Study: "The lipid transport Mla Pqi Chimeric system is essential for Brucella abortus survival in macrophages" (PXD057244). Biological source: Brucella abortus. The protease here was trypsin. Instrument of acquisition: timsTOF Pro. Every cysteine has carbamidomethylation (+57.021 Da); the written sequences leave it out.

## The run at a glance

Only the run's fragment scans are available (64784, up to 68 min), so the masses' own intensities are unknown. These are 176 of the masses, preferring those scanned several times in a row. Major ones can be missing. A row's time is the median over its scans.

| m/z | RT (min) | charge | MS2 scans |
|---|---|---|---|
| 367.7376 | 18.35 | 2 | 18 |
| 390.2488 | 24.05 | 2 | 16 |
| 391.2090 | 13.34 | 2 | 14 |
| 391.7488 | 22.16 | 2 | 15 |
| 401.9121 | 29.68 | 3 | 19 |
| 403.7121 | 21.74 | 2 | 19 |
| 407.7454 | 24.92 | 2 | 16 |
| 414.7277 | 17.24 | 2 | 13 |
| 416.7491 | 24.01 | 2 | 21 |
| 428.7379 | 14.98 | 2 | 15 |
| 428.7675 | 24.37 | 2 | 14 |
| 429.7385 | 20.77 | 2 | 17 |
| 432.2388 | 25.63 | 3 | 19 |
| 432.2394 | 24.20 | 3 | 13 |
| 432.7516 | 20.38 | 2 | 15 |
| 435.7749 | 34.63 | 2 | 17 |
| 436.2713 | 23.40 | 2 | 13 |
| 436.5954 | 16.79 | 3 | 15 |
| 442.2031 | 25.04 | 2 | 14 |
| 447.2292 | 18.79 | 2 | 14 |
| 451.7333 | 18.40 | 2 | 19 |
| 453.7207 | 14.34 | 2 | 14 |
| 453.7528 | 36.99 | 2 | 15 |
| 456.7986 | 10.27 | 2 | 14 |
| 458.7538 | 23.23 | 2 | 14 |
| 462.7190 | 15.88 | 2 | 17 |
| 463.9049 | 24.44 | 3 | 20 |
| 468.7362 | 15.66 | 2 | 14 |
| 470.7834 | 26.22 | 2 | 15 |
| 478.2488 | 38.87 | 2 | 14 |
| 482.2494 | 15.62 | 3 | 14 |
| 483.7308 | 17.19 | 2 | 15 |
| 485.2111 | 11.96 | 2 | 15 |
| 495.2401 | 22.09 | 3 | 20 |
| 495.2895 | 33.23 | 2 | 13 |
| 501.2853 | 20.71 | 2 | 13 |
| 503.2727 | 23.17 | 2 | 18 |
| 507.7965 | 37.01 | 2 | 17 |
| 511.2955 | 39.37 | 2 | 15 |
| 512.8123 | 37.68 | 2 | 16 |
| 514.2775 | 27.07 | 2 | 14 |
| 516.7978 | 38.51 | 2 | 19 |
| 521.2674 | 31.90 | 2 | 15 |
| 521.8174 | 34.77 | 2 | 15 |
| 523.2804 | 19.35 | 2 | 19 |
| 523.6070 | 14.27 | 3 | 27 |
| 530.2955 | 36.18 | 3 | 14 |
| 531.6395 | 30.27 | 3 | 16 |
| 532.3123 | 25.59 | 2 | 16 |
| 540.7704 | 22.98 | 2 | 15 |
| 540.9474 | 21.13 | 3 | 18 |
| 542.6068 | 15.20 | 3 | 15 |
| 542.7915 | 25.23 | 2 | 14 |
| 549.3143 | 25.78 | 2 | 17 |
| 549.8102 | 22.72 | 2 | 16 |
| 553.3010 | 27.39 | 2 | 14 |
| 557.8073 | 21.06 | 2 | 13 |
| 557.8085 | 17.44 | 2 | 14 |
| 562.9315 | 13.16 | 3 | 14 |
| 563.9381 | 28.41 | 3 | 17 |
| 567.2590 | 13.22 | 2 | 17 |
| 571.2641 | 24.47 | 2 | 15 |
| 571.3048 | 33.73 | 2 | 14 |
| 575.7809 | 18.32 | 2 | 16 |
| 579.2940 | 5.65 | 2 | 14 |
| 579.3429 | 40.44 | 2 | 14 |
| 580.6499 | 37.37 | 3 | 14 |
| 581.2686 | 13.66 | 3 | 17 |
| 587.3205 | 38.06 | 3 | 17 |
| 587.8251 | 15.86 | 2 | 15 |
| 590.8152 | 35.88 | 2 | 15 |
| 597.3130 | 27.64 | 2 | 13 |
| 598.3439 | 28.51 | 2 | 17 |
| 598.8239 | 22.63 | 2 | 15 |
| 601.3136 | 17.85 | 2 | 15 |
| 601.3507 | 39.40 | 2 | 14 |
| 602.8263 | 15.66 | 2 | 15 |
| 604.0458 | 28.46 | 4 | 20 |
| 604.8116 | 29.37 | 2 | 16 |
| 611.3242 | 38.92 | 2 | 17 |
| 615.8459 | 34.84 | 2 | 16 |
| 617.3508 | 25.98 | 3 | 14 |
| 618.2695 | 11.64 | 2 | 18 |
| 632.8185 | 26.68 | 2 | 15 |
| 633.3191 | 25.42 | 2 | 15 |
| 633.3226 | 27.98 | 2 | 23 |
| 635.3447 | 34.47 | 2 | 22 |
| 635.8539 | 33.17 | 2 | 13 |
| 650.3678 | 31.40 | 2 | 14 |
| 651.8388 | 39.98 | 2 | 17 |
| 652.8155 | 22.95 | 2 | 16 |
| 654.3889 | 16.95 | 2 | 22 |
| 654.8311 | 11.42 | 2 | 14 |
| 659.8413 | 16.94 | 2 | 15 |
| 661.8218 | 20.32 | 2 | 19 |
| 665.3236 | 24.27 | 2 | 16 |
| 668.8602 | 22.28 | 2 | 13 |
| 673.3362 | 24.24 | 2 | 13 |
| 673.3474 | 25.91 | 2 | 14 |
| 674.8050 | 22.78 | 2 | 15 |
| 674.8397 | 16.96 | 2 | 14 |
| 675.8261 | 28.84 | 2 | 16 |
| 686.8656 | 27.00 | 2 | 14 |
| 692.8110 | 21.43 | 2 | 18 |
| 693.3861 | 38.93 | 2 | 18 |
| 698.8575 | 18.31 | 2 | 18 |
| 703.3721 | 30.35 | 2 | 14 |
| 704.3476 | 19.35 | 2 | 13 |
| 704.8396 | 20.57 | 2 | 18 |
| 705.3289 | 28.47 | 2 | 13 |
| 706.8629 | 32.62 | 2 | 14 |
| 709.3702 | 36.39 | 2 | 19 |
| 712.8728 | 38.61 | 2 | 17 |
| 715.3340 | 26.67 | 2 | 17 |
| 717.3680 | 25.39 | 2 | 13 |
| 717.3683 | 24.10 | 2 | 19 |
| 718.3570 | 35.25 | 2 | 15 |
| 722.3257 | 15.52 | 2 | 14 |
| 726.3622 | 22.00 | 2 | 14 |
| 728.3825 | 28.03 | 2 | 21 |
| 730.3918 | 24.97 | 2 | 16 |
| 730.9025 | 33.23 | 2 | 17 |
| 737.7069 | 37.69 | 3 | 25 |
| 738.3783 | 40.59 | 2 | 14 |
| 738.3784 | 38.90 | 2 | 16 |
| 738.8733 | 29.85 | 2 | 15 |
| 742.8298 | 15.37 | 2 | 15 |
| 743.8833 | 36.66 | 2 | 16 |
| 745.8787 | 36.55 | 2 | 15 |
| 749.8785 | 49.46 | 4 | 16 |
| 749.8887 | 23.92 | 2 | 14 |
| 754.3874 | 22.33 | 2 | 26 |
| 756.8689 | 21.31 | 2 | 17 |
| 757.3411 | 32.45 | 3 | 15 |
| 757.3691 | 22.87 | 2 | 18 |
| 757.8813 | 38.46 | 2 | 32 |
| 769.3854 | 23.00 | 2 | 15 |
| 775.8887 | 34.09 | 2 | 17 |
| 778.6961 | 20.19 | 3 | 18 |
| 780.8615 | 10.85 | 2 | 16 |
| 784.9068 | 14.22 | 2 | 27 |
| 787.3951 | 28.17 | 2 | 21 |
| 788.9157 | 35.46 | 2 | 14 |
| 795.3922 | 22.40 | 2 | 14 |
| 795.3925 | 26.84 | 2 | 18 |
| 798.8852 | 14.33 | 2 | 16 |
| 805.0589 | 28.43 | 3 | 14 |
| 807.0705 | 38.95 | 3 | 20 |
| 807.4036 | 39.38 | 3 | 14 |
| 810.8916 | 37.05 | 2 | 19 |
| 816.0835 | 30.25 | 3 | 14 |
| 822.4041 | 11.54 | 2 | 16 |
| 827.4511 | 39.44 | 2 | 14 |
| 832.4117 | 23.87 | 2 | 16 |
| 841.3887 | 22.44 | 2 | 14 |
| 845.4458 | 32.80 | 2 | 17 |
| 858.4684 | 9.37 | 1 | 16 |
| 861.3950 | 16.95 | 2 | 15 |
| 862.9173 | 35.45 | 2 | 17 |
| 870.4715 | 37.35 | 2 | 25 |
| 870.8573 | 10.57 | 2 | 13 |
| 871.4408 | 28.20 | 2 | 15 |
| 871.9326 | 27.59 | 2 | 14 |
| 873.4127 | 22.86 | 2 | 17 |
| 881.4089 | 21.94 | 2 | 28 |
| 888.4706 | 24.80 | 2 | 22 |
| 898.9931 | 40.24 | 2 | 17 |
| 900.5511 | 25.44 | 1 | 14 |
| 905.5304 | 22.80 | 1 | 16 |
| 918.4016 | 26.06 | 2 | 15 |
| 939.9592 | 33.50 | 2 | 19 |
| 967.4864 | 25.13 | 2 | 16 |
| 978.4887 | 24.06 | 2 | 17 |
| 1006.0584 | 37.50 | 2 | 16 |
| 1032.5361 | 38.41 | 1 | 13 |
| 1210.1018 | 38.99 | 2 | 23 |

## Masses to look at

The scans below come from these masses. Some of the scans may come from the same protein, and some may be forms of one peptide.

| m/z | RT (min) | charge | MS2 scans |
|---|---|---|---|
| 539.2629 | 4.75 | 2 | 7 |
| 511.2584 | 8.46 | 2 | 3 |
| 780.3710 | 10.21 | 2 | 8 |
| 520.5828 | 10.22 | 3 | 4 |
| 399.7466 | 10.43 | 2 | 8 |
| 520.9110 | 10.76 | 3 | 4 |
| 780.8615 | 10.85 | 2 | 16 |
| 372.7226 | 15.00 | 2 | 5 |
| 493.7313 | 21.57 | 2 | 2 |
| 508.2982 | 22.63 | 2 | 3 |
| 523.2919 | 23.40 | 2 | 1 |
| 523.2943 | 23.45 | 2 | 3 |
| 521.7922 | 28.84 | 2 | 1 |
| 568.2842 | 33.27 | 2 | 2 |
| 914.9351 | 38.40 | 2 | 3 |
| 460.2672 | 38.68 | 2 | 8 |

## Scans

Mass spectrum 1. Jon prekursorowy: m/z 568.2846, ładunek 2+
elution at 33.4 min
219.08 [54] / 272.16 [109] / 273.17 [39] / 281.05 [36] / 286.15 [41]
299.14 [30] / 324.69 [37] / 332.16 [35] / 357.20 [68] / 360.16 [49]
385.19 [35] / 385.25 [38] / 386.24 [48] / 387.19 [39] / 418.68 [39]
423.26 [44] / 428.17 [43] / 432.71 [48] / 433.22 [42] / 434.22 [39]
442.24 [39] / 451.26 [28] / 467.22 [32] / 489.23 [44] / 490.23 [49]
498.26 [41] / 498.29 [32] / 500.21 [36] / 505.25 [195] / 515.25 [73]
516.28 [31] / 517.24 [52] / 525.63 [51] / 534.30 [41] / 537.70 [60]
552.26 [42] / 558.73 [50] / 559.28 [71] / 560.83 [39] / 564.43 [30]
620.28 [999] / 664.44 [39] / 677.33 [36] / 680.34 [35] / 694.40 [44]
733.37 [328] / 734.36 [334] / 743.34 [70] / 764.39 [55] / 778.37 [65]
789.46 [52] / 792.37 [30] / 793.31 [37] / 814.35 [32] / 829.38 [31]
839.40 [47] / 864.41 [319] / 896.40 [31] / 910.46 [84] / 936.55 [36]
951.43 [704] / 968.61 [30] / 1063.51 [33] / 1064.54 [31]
Best candidate: ALSMIDAMQR (confidence 0.99)
Peaks accounted for:
620.28  y5
951.43  y8
733.37  y6
864.41  y7
505.25  y4
272.16  b3
559.28  precursor-H2O++
219.08  internal SM
360.16  internal MID
432.71  y7++
286.15  y2-NH3
434.22  y3
332.16  internal LSM
385.19  b4-H2O
467.22  y8-H2O++
1064.54  y9
516.28  b5

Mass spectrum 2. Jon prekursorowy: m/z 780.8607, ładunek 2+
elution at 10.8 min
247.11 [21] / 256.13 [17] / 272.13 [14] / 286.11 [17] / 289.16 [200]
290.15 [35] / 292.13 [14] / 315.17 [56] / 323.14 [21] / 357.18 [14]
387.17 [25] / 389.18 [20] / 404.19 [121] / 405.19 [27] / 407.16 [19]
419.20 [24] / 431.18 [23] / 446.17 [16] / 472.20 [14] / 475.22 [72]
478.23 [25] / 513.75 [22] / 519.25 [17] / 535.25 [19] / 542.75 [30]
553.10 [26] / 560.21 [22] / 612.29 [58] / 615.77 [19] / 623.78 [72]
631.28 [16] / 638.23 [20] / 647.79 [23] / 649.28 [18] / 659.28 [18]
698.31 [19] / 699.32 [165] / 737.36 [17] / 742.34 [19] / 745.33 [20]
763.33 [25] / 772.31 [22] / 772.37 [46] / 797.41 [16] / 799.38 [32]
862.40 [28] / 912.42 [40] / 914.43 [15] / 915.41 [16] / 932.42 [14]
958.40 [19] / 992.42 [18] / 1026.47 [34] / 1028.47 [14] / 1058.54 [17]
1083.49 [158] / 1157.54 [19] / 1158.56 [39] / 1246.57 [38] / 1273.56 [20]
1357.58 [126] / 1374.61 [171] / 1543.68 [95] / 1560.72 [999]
Best candidate: SVQYGNNVSHAN(deam)NR (confidence 0.98)
Peaks accounted for:
1560.72  precursor
289.16  y2
1374.61  y12
699.32  y6
1083.49  y10
1357.58  y12-NH3
404.19  y3
475.22  y4
623.78  y11++
612.29  y5
315.17  b3
912.42  y8
1246.57  y11
1026.47  y9
862.40  b8
478.23  b4
387.17  y3-NH3
763.33  b7
513.75  y9++
745.33  b7-H2O
535.25  b5
1157.54  b11
737.36  y13++
286.11  internal GNN
631.28  b6-H2O
292.13  internal QY
932.42  b9-NH3
272.13  y2-NH3

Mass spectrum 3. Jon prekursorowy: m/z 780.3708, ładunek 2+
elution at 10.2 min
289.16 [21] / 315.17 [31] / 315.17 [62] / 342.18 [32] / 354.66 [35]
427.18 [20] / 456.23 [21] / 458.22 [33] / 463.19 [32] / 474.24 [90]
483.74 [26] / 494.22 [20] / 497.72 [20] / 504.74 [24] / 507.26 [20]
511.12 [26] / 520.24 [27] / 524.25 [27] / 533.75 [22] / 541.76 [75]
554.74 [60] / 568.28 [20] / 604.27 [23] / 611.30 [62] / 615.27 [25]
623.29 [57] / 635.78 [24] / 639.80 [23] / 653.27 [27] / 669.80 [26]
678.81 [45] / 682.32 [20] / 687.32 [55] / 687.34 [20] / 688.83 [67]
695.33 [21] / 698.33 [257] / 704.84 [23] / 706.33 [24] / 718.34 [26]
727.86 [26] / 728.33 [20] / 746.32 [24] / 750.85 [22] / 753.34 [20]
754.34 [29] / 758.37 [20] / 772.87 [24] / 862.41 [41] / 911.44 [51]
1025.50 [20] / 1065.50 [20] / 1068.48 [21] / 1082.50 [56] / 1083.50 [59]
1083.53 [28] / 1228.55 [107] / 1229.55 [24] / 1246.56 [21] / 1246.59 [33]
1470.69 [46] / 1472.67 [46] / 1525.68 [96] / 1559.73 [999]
Compared with scan 2, this peptide measures about 0.98 Da lighter. Shared peaks include that scan's b3, b8 and y2. Moved by the same mass: scan 2's y4 to 474.24, y5 to 611.30, y6 to 698.33, y8 to 911.44, y9 to 1025.50.
Best candidate: SVQYGNNVSHANNR (confidence 0.99)
Peaks accounted for:
1559.73  precursor
698.33  y6
1228.55  y11-NH3
474.24  y4
541.76  y10++
611.30  y5
1083.50  y10 isotope
623.29  y11++
1082.50  y10
687.32  y12++
911.44  y8
1472.67  y13
678.81  y12-NH3++
862.41  b8
463.19  internal QYGN
315.17  b3
727.86  y13-H2O++
746.32  b7-NH3
1229.55  y11-NH3 isotope
289.16  y2
456.23  y8++
1068.48  b10-H2O
1025.50  y9
728.33  y13-NH3++
1065.50  y10-NH3

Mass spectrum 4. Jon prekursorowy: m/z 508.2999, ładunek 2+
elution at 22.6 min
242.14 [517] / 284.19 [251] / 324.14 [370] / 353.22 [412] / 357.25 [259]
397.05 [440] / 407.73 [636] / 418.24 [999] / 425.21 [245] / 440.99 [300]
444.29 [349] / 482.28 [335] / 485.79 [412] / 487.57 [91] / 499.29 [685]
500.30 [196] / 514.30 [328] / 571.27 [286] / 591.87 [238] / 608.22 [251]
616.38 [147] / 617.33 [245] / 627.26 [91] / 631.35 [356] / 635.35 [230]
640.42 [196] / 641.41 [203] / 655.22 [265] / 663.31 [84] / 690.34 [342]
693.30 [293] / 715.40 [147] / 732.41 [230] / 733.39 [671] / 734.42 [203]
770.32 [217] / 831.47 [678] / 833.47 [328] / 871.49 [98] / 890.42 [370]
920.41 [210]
Best candidate: AIVTNVVSGR (confidence 0.99)
Peaks accounted for:
418.24  y4
499.29  b5
831.47  y8
407.73  y8-NH3++
631.35  y6
284.19  b3
732.41  y7

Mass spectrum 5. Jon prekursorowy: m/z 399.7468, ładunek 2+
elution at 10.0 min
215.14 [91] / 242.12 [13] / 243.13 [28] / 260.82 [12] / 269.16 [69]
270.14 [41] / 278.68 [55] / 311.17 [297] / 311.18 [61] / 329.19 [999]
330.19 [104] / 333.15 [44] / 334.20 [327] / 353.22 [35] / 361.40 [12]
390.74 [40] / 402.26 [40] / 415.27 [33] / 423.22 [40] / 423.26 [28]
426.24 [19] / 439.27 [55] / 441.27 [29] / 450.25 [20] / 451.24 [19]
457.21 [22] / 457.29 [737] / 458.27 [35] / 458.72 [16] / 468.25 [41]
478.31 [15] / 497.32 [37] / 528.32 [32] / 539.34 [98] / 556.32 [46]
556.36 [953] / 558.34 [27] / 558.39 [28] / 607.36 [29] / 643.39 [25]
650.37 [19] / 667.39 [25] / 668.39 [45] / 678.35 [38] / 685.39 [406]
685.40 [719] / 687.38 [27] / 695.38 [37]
Best candidate: IEVKPGR (confidence 0.99)
Peaks accounted for:
329.19  y3
556.36  y5
457.29  y4
685.40  y6
334.20  y6-H2O++
539.34  y5-NH3
215.14  a2
311.18  y3-H2O
278.68  y5++
390.74  precursor-H2O++
243.13  b2
667.39  y6-H2O

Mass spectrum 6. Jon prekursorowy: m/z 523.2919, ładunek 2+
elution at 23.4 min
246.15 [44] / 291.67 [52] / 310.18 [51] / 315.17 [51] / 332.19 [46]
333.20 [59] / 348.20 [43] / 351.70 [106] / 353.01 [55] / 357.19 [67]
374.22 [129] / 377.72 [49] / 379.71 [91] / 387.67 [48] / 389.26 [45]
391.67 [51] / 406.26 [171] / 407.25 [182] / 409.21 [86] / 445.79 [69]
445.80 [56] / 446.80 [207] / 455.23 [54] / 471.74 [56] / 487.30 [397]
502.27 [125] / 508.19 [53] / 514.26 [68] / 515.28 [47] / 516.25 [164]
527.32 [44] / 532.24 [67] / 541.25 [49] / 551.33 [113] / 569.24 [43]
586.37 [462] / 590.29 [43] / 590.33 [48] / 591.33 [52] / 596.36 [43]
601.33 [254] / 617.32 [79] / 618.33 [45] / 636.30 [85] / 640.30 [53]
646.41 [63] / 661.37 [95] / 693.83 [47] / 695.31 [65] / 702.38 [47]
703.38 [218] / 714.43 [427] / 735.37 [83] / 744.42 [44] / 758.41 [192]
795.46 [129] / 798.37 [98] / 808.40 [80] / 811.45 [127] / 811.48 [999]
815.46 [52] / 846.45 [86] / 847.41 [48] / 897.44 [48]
Best candidate: YAPQVLAGAR (confidence 0.99)
Peaks accounted for:
811.48  y8
586.37  y6
714.43  y7
487.30  y5
374.22  y4
357.19  y4-NH3
246.15  y2

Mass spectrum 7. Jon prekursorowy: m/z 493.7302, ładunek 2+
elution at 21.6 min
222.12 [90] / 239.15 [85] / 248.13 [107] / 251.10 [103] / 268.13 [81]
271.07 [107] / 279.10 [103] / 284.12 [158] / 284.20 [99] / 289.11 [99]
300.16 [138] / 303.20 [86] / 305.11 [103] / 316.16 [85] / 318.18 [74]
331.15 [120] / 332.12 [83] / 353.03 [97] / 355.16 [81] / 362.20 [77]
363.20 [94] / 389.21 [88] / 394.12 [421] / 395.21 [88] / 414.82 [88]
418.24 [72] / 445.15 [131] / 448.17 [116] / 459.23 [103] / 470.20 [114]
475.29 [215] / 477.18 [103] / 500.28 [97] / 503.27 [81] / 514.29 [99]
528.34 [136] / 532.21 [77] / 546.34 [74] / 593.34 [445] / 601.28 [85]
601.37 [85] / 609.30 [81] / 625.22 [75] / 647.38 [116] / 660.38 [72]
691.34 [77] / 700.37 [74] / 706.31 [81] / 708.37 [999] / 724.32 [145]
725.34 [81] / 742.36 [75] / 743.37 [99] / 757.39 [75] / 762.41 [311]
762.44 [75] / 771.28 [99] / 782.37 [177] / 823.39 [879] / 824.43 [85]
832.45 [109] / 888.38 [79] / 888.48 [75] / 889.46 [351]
Best candidate: YDDVYGRV (confidence 0.90)
Peaks accounted for:
708.37  y6
823.39  y7
593.34  y5
394.12  b3
251.10  a2
279.10  b2
691.34  y6-NH3

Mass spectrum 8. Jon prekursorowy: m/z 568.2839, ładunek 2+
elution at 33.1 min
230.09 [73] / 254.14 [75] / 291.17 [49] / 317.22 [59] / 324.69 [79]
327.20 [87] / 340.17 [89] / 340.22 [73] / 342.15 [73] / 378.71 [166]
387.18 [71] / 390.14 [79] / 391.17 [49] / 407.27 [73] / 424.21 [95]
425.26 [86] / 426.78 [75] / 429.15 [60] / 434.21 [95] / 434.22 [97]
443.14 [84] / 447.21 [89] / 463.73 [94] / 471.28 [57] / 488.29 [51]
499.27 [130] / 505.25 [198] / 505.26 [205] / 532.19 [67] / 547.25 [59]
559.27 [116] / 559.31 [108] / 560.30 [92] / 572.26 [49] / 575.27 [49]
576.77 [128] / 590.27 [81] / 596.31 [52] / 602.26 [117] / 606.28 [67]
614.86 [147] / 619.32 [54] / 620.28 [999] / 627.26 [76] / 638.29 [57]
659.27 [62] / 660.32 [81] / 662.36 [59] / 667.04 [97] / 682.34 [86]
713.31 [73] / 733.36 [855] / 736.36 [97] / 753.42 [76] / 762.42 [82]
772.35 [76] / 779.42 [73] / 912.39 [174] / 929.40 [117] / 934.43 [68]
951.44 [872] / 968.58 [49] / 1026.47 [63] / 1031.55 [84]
Same precursor as scan 1 and at about the same time. Shared peaks include scan 1's y3, y4, y5, y6 and y8.
Best candidate: ALSMIDAMQR (confidence 0.99)
Peaks accounted for:
620.28  y5
951.44  y8
733.36  y6
505.26  y4
602.26  y5-H2O
434.22  y3
254.14  b3-H2O
934.43  y8-NH3

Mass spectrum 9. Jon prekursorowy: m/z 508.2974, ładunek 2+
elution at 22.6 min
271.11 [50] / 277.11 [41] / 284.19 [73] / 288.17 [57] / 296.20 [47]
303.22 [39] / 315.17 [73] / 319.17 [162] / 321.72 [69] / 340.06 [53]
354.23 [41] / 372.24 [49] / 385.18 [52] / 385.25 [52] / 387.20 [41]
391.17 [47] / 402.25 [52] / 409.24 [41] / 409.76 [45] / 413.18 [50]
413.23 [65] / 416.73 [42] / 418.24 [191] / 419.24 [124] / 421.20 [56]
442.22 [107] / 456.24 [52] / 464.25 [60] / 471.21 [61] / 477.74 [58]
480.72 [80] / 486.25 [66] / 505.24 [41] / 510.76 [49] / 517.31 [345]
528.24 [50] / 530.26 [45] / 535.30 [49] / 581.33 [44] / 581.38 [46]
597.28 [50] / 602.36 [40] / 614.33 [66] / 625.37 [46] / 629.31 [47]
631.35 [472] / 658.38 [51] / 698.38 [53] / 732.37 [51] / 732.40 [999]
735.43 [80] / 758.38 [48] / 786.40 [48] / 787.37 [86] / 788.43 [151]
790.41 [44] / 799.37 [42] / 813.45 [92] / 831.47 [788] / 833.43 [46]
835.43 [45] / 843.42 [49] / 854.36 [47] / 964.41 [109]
Same precursor as scan 4 and at about the same time. Shared peaks include that scan's b3, y4, y6, y7 and y8.
Best candidate: AIVTNVVSGR (confidence 0.99)
Peaks accounted for:
732.40  y7
831.47  y8
631.35  y6
517.31  y5
418.24  y4
319.17  y3
813.45  y8-H2O
284.19  b3
315.17  internal VTN
614.33  y6-NH3
581.33  b6-NH3

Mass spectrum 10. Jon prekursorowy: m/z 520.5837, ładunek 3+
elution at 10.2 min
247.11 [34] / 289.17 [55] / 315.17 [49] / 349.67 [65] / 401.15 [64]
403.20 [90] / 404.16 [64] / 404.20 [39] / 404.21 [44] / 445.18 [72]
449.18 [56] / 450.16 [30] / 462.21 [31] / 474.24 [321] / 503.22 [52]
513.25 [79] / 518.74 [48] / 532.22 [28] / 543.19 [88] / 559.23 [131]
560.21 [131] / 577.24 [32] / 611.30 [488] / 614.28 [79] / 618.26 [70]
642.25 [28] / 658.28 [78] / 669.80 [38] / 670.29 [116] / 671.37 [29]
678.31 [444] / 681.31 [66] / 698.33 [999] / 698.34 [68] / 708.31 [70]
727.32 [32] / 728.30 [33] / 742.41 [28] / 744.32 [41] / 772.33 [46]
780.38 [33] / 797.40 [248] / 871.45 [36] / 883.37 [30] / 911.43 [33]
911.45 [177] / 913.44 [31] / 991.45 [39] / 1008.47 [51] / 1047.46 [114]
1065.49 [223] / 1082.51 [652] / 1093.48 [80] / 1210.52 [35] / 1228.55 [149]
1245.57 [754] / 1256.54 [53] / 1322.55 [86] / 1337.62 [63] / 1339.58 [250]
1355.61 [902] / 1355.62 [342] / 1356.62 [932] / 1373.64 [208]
Same neutral mass as scan 3, in a different charge state and at about the same time. Recurring here: scan 3's b3, y2, y4, y5, y6, y8 and y10.
Best candidate: SVQYGNNVSHANNR (confidence 0.99)
Peaks accounted for:
698.33  y6
1356.62  y12-NH3
1245.57  y11
1082.51  y10
611.30  y5
678.31  y12-H2O++
1355.62  y12-H2O
474.24  y4
797.40  y7
1065.49  y10-NH3
1373.64  y12
911.45  y8
1228.55  y11-NH3
403.20  y3
614.28  y11-H2O++
513.25  y9++
681.31  y6-NH3
349.67  y6++
449.18  internal YGNN
289.17  y2
1008.47  y9-NH3
315.17  b3
780.38  y7-NH3

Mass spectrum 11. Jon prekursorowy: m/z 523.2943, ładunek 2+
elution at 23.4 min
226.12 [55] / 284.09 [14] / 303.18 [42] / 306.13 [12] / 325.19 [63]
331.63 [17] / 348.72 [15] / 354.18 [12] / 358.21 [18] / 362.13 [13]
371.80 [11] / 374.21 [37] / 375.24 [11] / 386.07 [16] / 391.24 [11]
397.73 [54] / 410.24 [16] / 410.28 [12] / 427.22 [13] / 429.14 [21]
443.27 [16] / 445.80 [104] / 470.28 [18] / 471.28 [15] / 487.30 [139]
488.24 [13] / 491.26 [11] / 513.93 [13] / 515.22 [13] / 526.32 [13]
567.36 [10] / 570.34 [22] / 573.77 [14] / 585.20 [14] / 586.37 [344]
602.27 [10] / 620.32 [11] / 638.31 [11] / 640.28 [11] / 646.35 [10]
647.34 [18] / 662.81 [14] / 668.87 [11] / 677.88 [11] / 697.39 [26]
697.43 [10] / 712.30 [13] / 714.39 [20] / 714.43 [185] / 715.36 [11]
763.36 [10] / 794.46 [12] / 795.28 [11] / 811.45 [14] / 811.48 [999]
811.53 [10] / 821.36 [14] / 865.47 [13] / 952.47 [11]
The same precursor as scan 6 and at about the same time. Recurring here: that scan's y4, y5, y6, y7 and y8.
Best candidate: YAPQVLAGAR (confidence 0.99)
Peaks accounted for:
811.48  y8
586.37  y6
714.43  y7
487.30  y5
325.19  internal PQV
226.12  internal PQ
397.73  y8-NH3++
303.18  y3
374.21  y4
697.39  y7-NH3
794.46  y8-NH3

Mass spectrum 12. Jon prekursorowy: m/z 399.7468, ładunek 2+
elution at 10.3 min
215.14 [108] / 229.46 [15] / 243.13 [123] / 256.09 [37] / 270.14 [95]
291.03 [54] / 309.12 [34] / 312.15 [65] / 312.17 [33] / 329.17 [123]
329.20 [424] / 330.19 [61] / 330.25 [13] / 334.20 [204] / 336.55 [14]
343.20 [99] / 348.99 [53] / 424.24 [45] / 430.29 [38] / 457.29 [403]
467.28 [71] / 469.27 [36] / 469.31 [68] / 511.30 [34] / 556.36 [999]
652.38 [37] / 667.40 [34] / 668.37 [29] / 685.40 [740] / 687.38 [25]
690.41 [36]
Same precursor as scan 5 and at about the same time. Shared peaks include scan 5's b2, y3, y4, y5 and y6.
Best candidate: IEVKPGR (confidence 0.99)
Peaks accounted for:
556.36  y5
685.40  y6
329.20  y3
457.29  y4
334.20  y6-H2O++
243.13  b2
215.14  a2
343.20  y6++
667.40  y6-H2O
312.17  y3-NH3
668.37  y6-NH3

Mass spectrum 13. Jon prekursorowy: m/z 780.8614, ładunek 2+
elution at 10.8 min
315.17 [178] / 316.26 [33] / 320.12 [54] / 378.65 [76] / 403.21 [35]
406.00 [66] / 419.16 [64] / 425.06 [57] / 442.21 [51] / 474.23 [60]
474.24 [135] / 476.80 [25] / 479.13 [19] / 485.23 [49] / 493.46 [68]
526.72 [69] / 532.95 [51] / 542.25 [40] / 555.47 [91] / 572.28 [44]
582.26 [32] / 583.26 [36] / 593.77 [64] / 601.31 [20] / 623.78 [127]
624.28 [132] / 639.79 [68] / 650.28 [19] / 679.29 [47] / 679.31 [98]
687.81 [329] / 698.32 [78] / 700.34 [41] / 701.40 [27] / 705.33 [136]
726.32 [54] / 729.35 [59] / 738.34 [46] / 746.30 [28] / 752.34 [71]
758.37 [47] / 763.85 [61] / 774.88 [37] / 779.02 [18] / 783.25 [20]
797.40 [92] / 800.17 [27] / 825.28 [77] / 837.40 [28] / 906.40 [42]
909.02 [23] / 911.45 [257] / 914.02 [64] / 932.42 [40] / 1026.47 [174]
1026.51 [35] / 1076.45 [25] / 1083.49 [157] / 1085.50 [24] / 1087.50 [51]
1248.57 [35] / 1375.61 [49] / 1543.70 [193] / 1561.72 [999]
Same precursor as scan 2 and at about the same time. A modification may sit on another residue here, which would move the fragments between the two sites. Shared peaks include scan 2's b3, y9, y10 and y11++.
Best candidate: SVQYGN(deam)NVSHANNR (confidence 0.99)
Peaks accounted for:
687.81  y12++
911.45  y8
315.17  b3
1026.47  y9
1083.49  y10
474.24  y4
624.28  y11++ isotope
623.78  y11++
797.40  y7
542.25  y10++
932.42  b9-H2O
403.21  y3
746.30  b7-H2O
650.28  b6

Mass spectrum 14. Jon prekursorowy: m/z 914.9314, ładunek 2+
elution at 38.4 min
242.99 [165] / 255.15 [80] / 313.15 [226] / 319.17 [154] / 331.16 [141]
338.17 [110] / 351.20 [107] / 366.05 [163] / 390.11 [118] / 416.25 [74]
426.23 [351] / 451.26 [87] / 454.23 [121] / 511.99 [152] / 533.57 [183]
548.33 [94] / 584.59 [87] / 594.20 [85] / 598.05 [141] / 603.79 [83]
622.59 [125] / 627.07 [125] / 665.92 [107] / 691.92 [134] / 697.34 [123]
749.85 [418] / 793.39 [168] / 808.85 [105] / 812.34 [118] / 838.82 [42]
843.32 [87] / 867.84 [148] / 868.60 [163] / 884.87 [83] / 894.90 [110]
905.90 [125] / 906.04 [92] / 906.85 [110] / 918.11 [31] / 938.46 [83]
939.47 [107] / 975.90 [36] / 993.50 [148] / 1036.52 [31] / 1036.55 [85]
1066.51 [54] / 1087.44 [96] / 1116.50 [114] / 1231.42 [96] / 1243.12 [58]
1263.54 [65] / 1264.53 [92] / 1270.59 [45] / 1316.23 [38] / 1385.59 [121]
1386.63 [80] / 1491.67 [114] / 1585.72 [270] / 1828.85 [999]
Best candidate: no peptide assigned

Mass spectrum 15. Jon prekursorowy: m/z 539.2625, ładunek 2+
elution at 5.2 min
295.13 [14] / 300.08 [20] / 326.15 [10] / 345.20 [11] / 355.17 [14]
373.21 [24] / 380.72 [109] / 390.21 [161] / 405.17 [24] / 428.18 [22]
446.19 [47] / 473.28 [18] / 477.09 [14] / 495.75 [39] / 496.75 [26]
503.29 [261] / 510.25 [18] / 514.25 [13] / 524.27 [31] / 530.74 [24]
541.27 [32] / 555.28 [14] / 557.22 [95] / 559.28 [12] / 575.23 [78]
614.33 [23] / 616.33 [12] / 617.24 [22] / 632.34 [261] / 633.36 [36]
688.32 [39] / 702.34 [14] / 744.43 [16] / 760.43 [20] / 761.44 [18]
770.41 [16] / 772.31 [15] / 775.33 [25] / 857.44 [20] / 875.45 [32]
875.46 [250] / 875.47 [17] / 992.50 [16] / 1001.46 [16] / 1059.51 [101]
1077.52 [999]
Best candidate: SDDKELSQR (confidence 0.99)
Peaks accounted for:
1077.52  precursor
503.29  y4
632.34  y5
875.46  y7
390.21  y3
380.72  y6++
557.22  b5-H2O
575.23  b5
446.19  b4
495.75  y8++
688.32  b6
530.74  precursor-NH3++
614.33  y5-H2O
428.18  b4-H2O
857.44  y7-H2O
300.08  b3-H2O
760.43  y6

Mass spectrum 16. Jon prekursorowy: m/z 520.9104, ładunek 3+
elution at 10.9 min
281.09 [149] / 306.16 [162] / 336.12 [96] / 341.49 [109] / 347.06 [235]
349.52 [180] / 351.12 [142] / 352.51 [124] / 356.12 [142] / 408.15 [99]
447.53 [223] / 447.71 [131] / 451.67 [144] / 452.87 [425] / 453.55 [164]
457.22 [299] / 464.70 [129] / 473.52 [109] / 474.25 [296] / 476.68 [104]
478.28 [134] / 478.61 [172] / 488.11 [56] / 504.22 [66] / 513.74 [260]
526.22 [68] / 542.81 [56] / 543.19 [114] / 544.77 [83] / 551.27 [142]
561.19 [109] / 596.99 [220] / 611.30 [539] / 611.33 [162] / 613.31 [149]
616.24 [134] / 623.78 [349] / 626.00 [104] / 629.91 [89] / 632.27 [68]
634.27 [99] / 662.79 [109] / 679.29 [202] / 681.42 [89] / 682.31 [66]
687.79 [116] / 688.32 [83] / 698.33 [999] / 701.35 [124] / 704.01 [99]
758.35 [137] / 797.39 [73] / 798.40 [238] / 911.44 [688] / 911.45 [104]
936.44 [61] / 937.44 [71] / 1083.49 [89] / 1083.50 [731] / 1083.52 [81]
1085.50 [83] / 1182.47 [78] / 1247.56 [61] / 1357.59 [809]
Same neutral mass as scan 13, at another charge and at about the same time. Shared peaks include scan 13's y7, y8, y10 and y11++.
Best candidate: SVQYGN(deam)NVSHANNR (confidence 0.95) / SVQYGNN(deam)VSHANNR (confidence 0.05)
Peaks accounted for, taking the likeliest candidate:
698.33  y6
1357.59  y12-NH3
911.44  y8
611.30  y5
623.78  y11++
457.22  y4-NH3
513.74  y9++
679.29  y12-NH3++
306.16  y5++
447.71  y8-NH3++
336.12  internal YGN(deam)
1083.49  y10
797.39  y7
632.27  b6-H2O

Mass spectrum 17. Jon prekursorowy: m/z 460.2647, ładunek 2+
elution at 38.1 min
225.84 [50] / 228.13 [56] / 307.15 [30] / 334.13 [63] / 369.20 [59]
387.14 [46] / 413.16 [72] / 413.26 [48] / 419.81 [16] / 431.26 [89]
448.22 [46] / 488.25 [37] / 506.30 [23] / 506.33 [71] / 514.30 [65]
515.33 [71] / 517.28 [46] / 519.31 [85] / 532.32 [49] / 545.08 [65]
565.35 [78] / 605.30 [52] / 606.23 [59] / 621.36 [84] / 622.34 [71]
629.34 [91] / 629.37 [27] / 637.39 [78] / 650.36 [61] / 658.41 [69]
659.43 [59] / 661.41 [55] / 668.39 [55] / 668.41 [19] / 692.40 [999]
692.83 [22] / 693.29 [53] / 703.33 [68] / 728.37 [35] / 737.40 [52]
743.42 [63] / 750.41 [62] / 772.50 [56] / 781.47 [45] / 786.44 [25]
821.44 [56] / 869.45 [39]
Best candidate: GGLDAFLVK (confidence 0.65)
Peaks accounted for:
692.40  y6
506.33  y4
228.13  b3

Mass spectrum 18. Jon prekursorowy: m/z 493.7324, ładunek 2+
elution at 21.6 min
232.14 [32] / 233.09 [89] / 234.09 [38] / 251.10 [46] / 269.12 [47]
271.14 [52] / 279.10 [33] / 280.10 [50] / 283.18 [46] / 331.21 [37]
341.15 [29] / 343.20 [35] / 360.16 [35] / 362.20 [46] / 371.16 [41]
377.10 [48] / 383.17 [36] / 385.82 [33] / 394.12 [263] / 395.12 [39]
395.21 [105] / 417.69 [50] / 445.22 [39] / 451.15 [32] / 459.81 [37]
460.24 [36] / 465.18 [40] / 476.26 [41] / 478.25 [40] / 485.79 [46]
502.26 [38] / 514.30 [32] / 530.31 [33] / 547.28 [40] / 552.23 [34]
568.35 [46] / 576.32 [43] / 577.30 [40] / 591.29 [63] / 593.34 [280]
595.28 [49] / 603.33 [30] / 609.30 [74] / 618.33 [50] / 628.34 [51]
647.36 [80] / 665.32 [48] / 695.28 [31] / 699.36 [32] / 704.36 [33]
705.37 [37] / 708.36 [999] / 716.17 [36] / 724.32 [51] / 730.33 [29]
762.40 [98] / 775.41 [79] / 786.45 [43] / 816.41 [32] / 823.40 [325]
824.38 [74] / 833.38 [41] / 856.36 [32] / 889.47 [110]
The same precursor as scan 7 and at about the same time. Shared peaks include scan 7's b2, b3, y5, y6 and y7.
Best candidate: YDDVYGRV (confidence 0.98)
Peaks accounted for:
708.36  y6
823.40  y7
593.34  y5
394.12  b3
251.10  a2
576.32  y5-NH3
476.26  y4-H2O
331.21  y3
279.10  b2
695.28  b6-H2O

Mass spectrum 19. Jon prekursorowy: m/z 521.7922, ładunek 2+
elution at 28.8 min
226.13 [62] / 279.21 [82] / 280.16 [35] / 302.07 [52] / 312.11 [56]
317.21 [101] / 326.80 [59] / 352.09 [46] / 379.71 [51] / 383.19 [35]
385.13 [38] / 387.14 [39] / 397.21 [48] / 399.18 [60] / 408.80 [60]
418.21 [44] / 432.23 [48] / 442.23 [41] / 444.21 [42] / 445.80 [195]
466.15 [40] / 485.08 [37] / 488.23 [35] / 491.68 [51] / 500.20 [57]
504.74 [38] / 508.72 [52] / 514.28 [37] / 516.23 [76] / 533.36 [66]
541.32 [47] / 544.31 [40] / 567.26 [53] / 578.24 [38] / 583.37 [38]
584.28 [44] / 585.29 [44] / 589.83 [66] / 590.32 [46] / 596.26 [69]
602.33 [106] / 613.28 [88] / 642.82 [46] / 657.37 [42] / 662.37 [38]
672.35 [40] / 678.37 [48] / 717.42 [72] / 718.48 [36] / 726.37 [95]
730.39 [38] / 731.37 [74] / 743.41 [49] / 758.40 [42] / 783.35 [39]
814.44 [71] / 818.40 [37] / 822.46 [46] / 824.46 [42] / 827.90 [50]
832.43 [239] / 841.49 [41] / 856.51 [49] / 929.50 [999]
Best candidate: LPDGETLIGK (confidence 0.99)
Peaks accounted for:
929.50  y9
832.43  y8
317.21  y3
726.37  b7
613.28  b6
717.42  y7
814.44  y8-H2O
500.20  internal PDGET
585.29  a6
383.19  b4

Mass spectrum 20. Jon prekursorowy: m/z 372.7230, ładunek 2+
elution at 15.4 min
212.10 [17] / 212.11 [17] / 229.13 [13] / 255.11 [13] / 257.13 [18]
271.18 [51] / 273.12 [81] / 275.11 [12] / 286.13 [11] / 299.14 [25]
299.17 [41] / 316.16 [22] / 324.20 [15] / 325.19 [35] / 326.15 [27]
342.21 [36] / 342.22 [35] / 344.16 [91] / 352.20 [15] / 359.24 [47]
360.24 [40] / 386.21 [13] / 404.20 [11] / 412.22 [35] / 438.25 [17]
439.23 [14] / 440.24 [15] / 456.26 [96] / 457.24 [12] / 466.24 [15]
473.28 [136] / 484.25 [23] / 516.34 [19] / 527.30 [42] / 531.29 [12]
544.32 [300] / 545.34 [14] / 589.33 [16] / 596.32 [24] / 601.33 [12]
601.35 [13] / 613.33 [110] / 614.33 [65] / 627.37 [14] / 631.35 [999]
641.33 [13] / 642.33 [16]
Best candidate: ISANALR (confidence 0.99)
Peaks accounted for:
631.35  y6
544.32  y5
473.28  y4
456.26  y4-NH3
344.16  internal SANA
273.12  internal SAN
614.33  y6-NH3
271.18  y2-NH3
359.24  y3
527.30  y5-NH3
299.17  internal NAL
342.21  y3-NH3
257.13  internal ANA
439.23  b5-H2O
255.11  internal SAN-H2O
386.21  b4
457.24  b5

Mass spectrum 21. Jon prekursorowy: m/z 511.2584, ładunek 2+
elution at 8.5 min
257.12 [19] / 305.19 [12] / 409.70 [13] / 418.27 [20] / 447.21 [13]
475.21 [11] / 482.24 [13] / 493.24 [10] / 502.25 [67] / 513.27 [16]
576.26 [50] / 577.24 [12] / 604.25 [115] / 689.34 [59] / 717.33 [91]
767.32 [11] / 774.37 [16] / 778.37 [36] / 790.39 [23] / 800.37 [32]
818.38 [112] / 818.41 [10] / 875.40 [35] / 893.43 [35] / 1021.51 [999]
Best candidate: SRACELTGK (confidence 0.99)
Peaks accounted for:
1021.51  precursor
604.25  b5
818.38  b7
717.33  b6
502.25  precursor-H2O++
689.34  y6-H2O
576.26  a5
778.37  y7
875.40  b8
800.37  b7-H2O
790.39  a7
418.27  y4
409.70  b7++
447.21  a4
305.19  y3
475.21  b4

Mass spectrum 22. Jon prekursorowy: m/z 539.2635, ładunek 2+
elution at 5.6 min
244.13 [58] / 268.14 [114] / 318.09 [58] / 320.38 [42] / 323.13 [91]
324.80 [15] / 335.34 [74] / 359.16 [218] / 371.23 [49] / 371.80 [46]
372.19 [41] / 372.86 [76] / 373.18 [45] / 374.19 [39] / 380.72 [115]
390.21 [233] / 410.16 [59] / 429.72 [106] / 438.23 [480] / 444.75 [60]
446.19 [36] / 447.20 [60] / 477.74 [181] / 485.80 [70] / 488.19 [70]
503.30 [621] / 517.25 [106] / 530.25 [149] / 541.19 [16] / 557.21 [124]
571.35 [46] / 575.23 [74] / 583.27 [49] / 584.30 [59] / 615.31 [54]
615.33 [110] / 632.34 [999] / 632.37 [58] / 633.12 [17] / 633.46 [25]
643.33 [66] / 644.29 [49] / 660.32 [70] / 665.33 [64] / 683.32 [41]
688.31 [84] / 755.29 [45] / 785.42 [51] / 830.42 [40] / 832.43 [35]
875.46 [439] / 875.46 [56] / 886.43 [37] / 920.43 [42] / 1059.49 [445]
The same precursor as scan 15 and at about the same time. Recurring here: that scan's b4, b5, b6, y3, y4, y5, y6++ and y7.
Best candidate: SDDKELSQR (confidence 0.99)
Peaks accounted for:
632.34  y5
503.30  y4
438.23  y7++
875.46  y7
390.21  y3
380.72  y6++
429.72  y7-NH3++
688.31  b6
575.23  b5
660.32  a6
318.09  b3
615.31  y5-NH3
446.19  b4

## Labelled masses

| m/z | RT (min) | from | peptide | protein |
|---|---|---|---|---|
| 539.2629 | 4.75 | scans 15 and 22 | SDDKELSQR | rpmB |
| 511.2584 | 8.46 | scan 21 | SRACELTGK | rpmB |
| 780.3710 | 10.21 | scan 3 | SVQYGNNVSHANNR | rpmB |
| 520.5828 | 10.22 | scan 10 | SVQYGNNVSHANNR | rpmB |
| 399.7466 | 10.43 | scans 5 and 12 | IEVKPGR | mannose-1-phosphate guanylyltransferase (Q577F7) |
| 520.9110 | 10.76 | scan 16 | SVQYGN(deam)NVSHANNR (site uncertain) | rpmB |
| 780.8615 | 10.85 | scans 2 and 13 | SVQYGN(deam)NVSHANNR | rpmB |
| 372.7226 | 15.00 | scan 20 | ISANALR | rpmB |
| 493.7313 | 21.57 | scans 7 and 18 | YDDVYGRV | mannose-1-phosphate guanylyltransferase (Q577F7) |
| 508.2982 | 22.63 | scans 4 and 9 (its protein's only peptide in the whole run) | AIVTNVVSGR | Penicillin-binding protein, 1A family (Q57FQ4) (rests on one peptide) |
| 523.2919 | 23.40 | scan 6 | YAPQVLAGAR | mannose-1-phosphate guanylyltransferase (Q577F7) |
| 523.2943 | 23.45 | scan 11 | YAPQVLAGAR | mannose-1-phosphate guanylyltransferase (Q577F7) |
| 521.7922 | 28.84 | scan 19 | LPDGETLIGK | mannose-1-phosphate guanylyltransferase (Q577F7) |
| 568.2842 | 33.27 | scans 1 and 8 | ALSMIDAMQR | mannose-1-phosphate guanylyltransferase (Q577F7) |
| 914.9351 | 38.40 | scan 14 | no label | - |
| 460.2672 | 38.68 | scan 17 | GGLDAFLVK (uncertain) | rpmB, if the peptide is right |

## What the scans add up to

- Scans 1, 5, 6, 7, 8, 11, 12, 18 and 19: 5 peptides of mannose-1-phosphate guanylyltransferase (BruAb2_0834, Q577F7). These scans cover residues 31-40, 199-218, 383-389 and 464-471 of its 471 residues.
- Scans 2, 3, 10, 13, 15, 16, 20, 21 and 22: 4 peptides of Large ribosomal subunit protein bL28 (rpmB, Q57AP2). These scans cover residues 2-24, 51-57 and 72-80 of its 97 residues. Scan 17 may belong here too.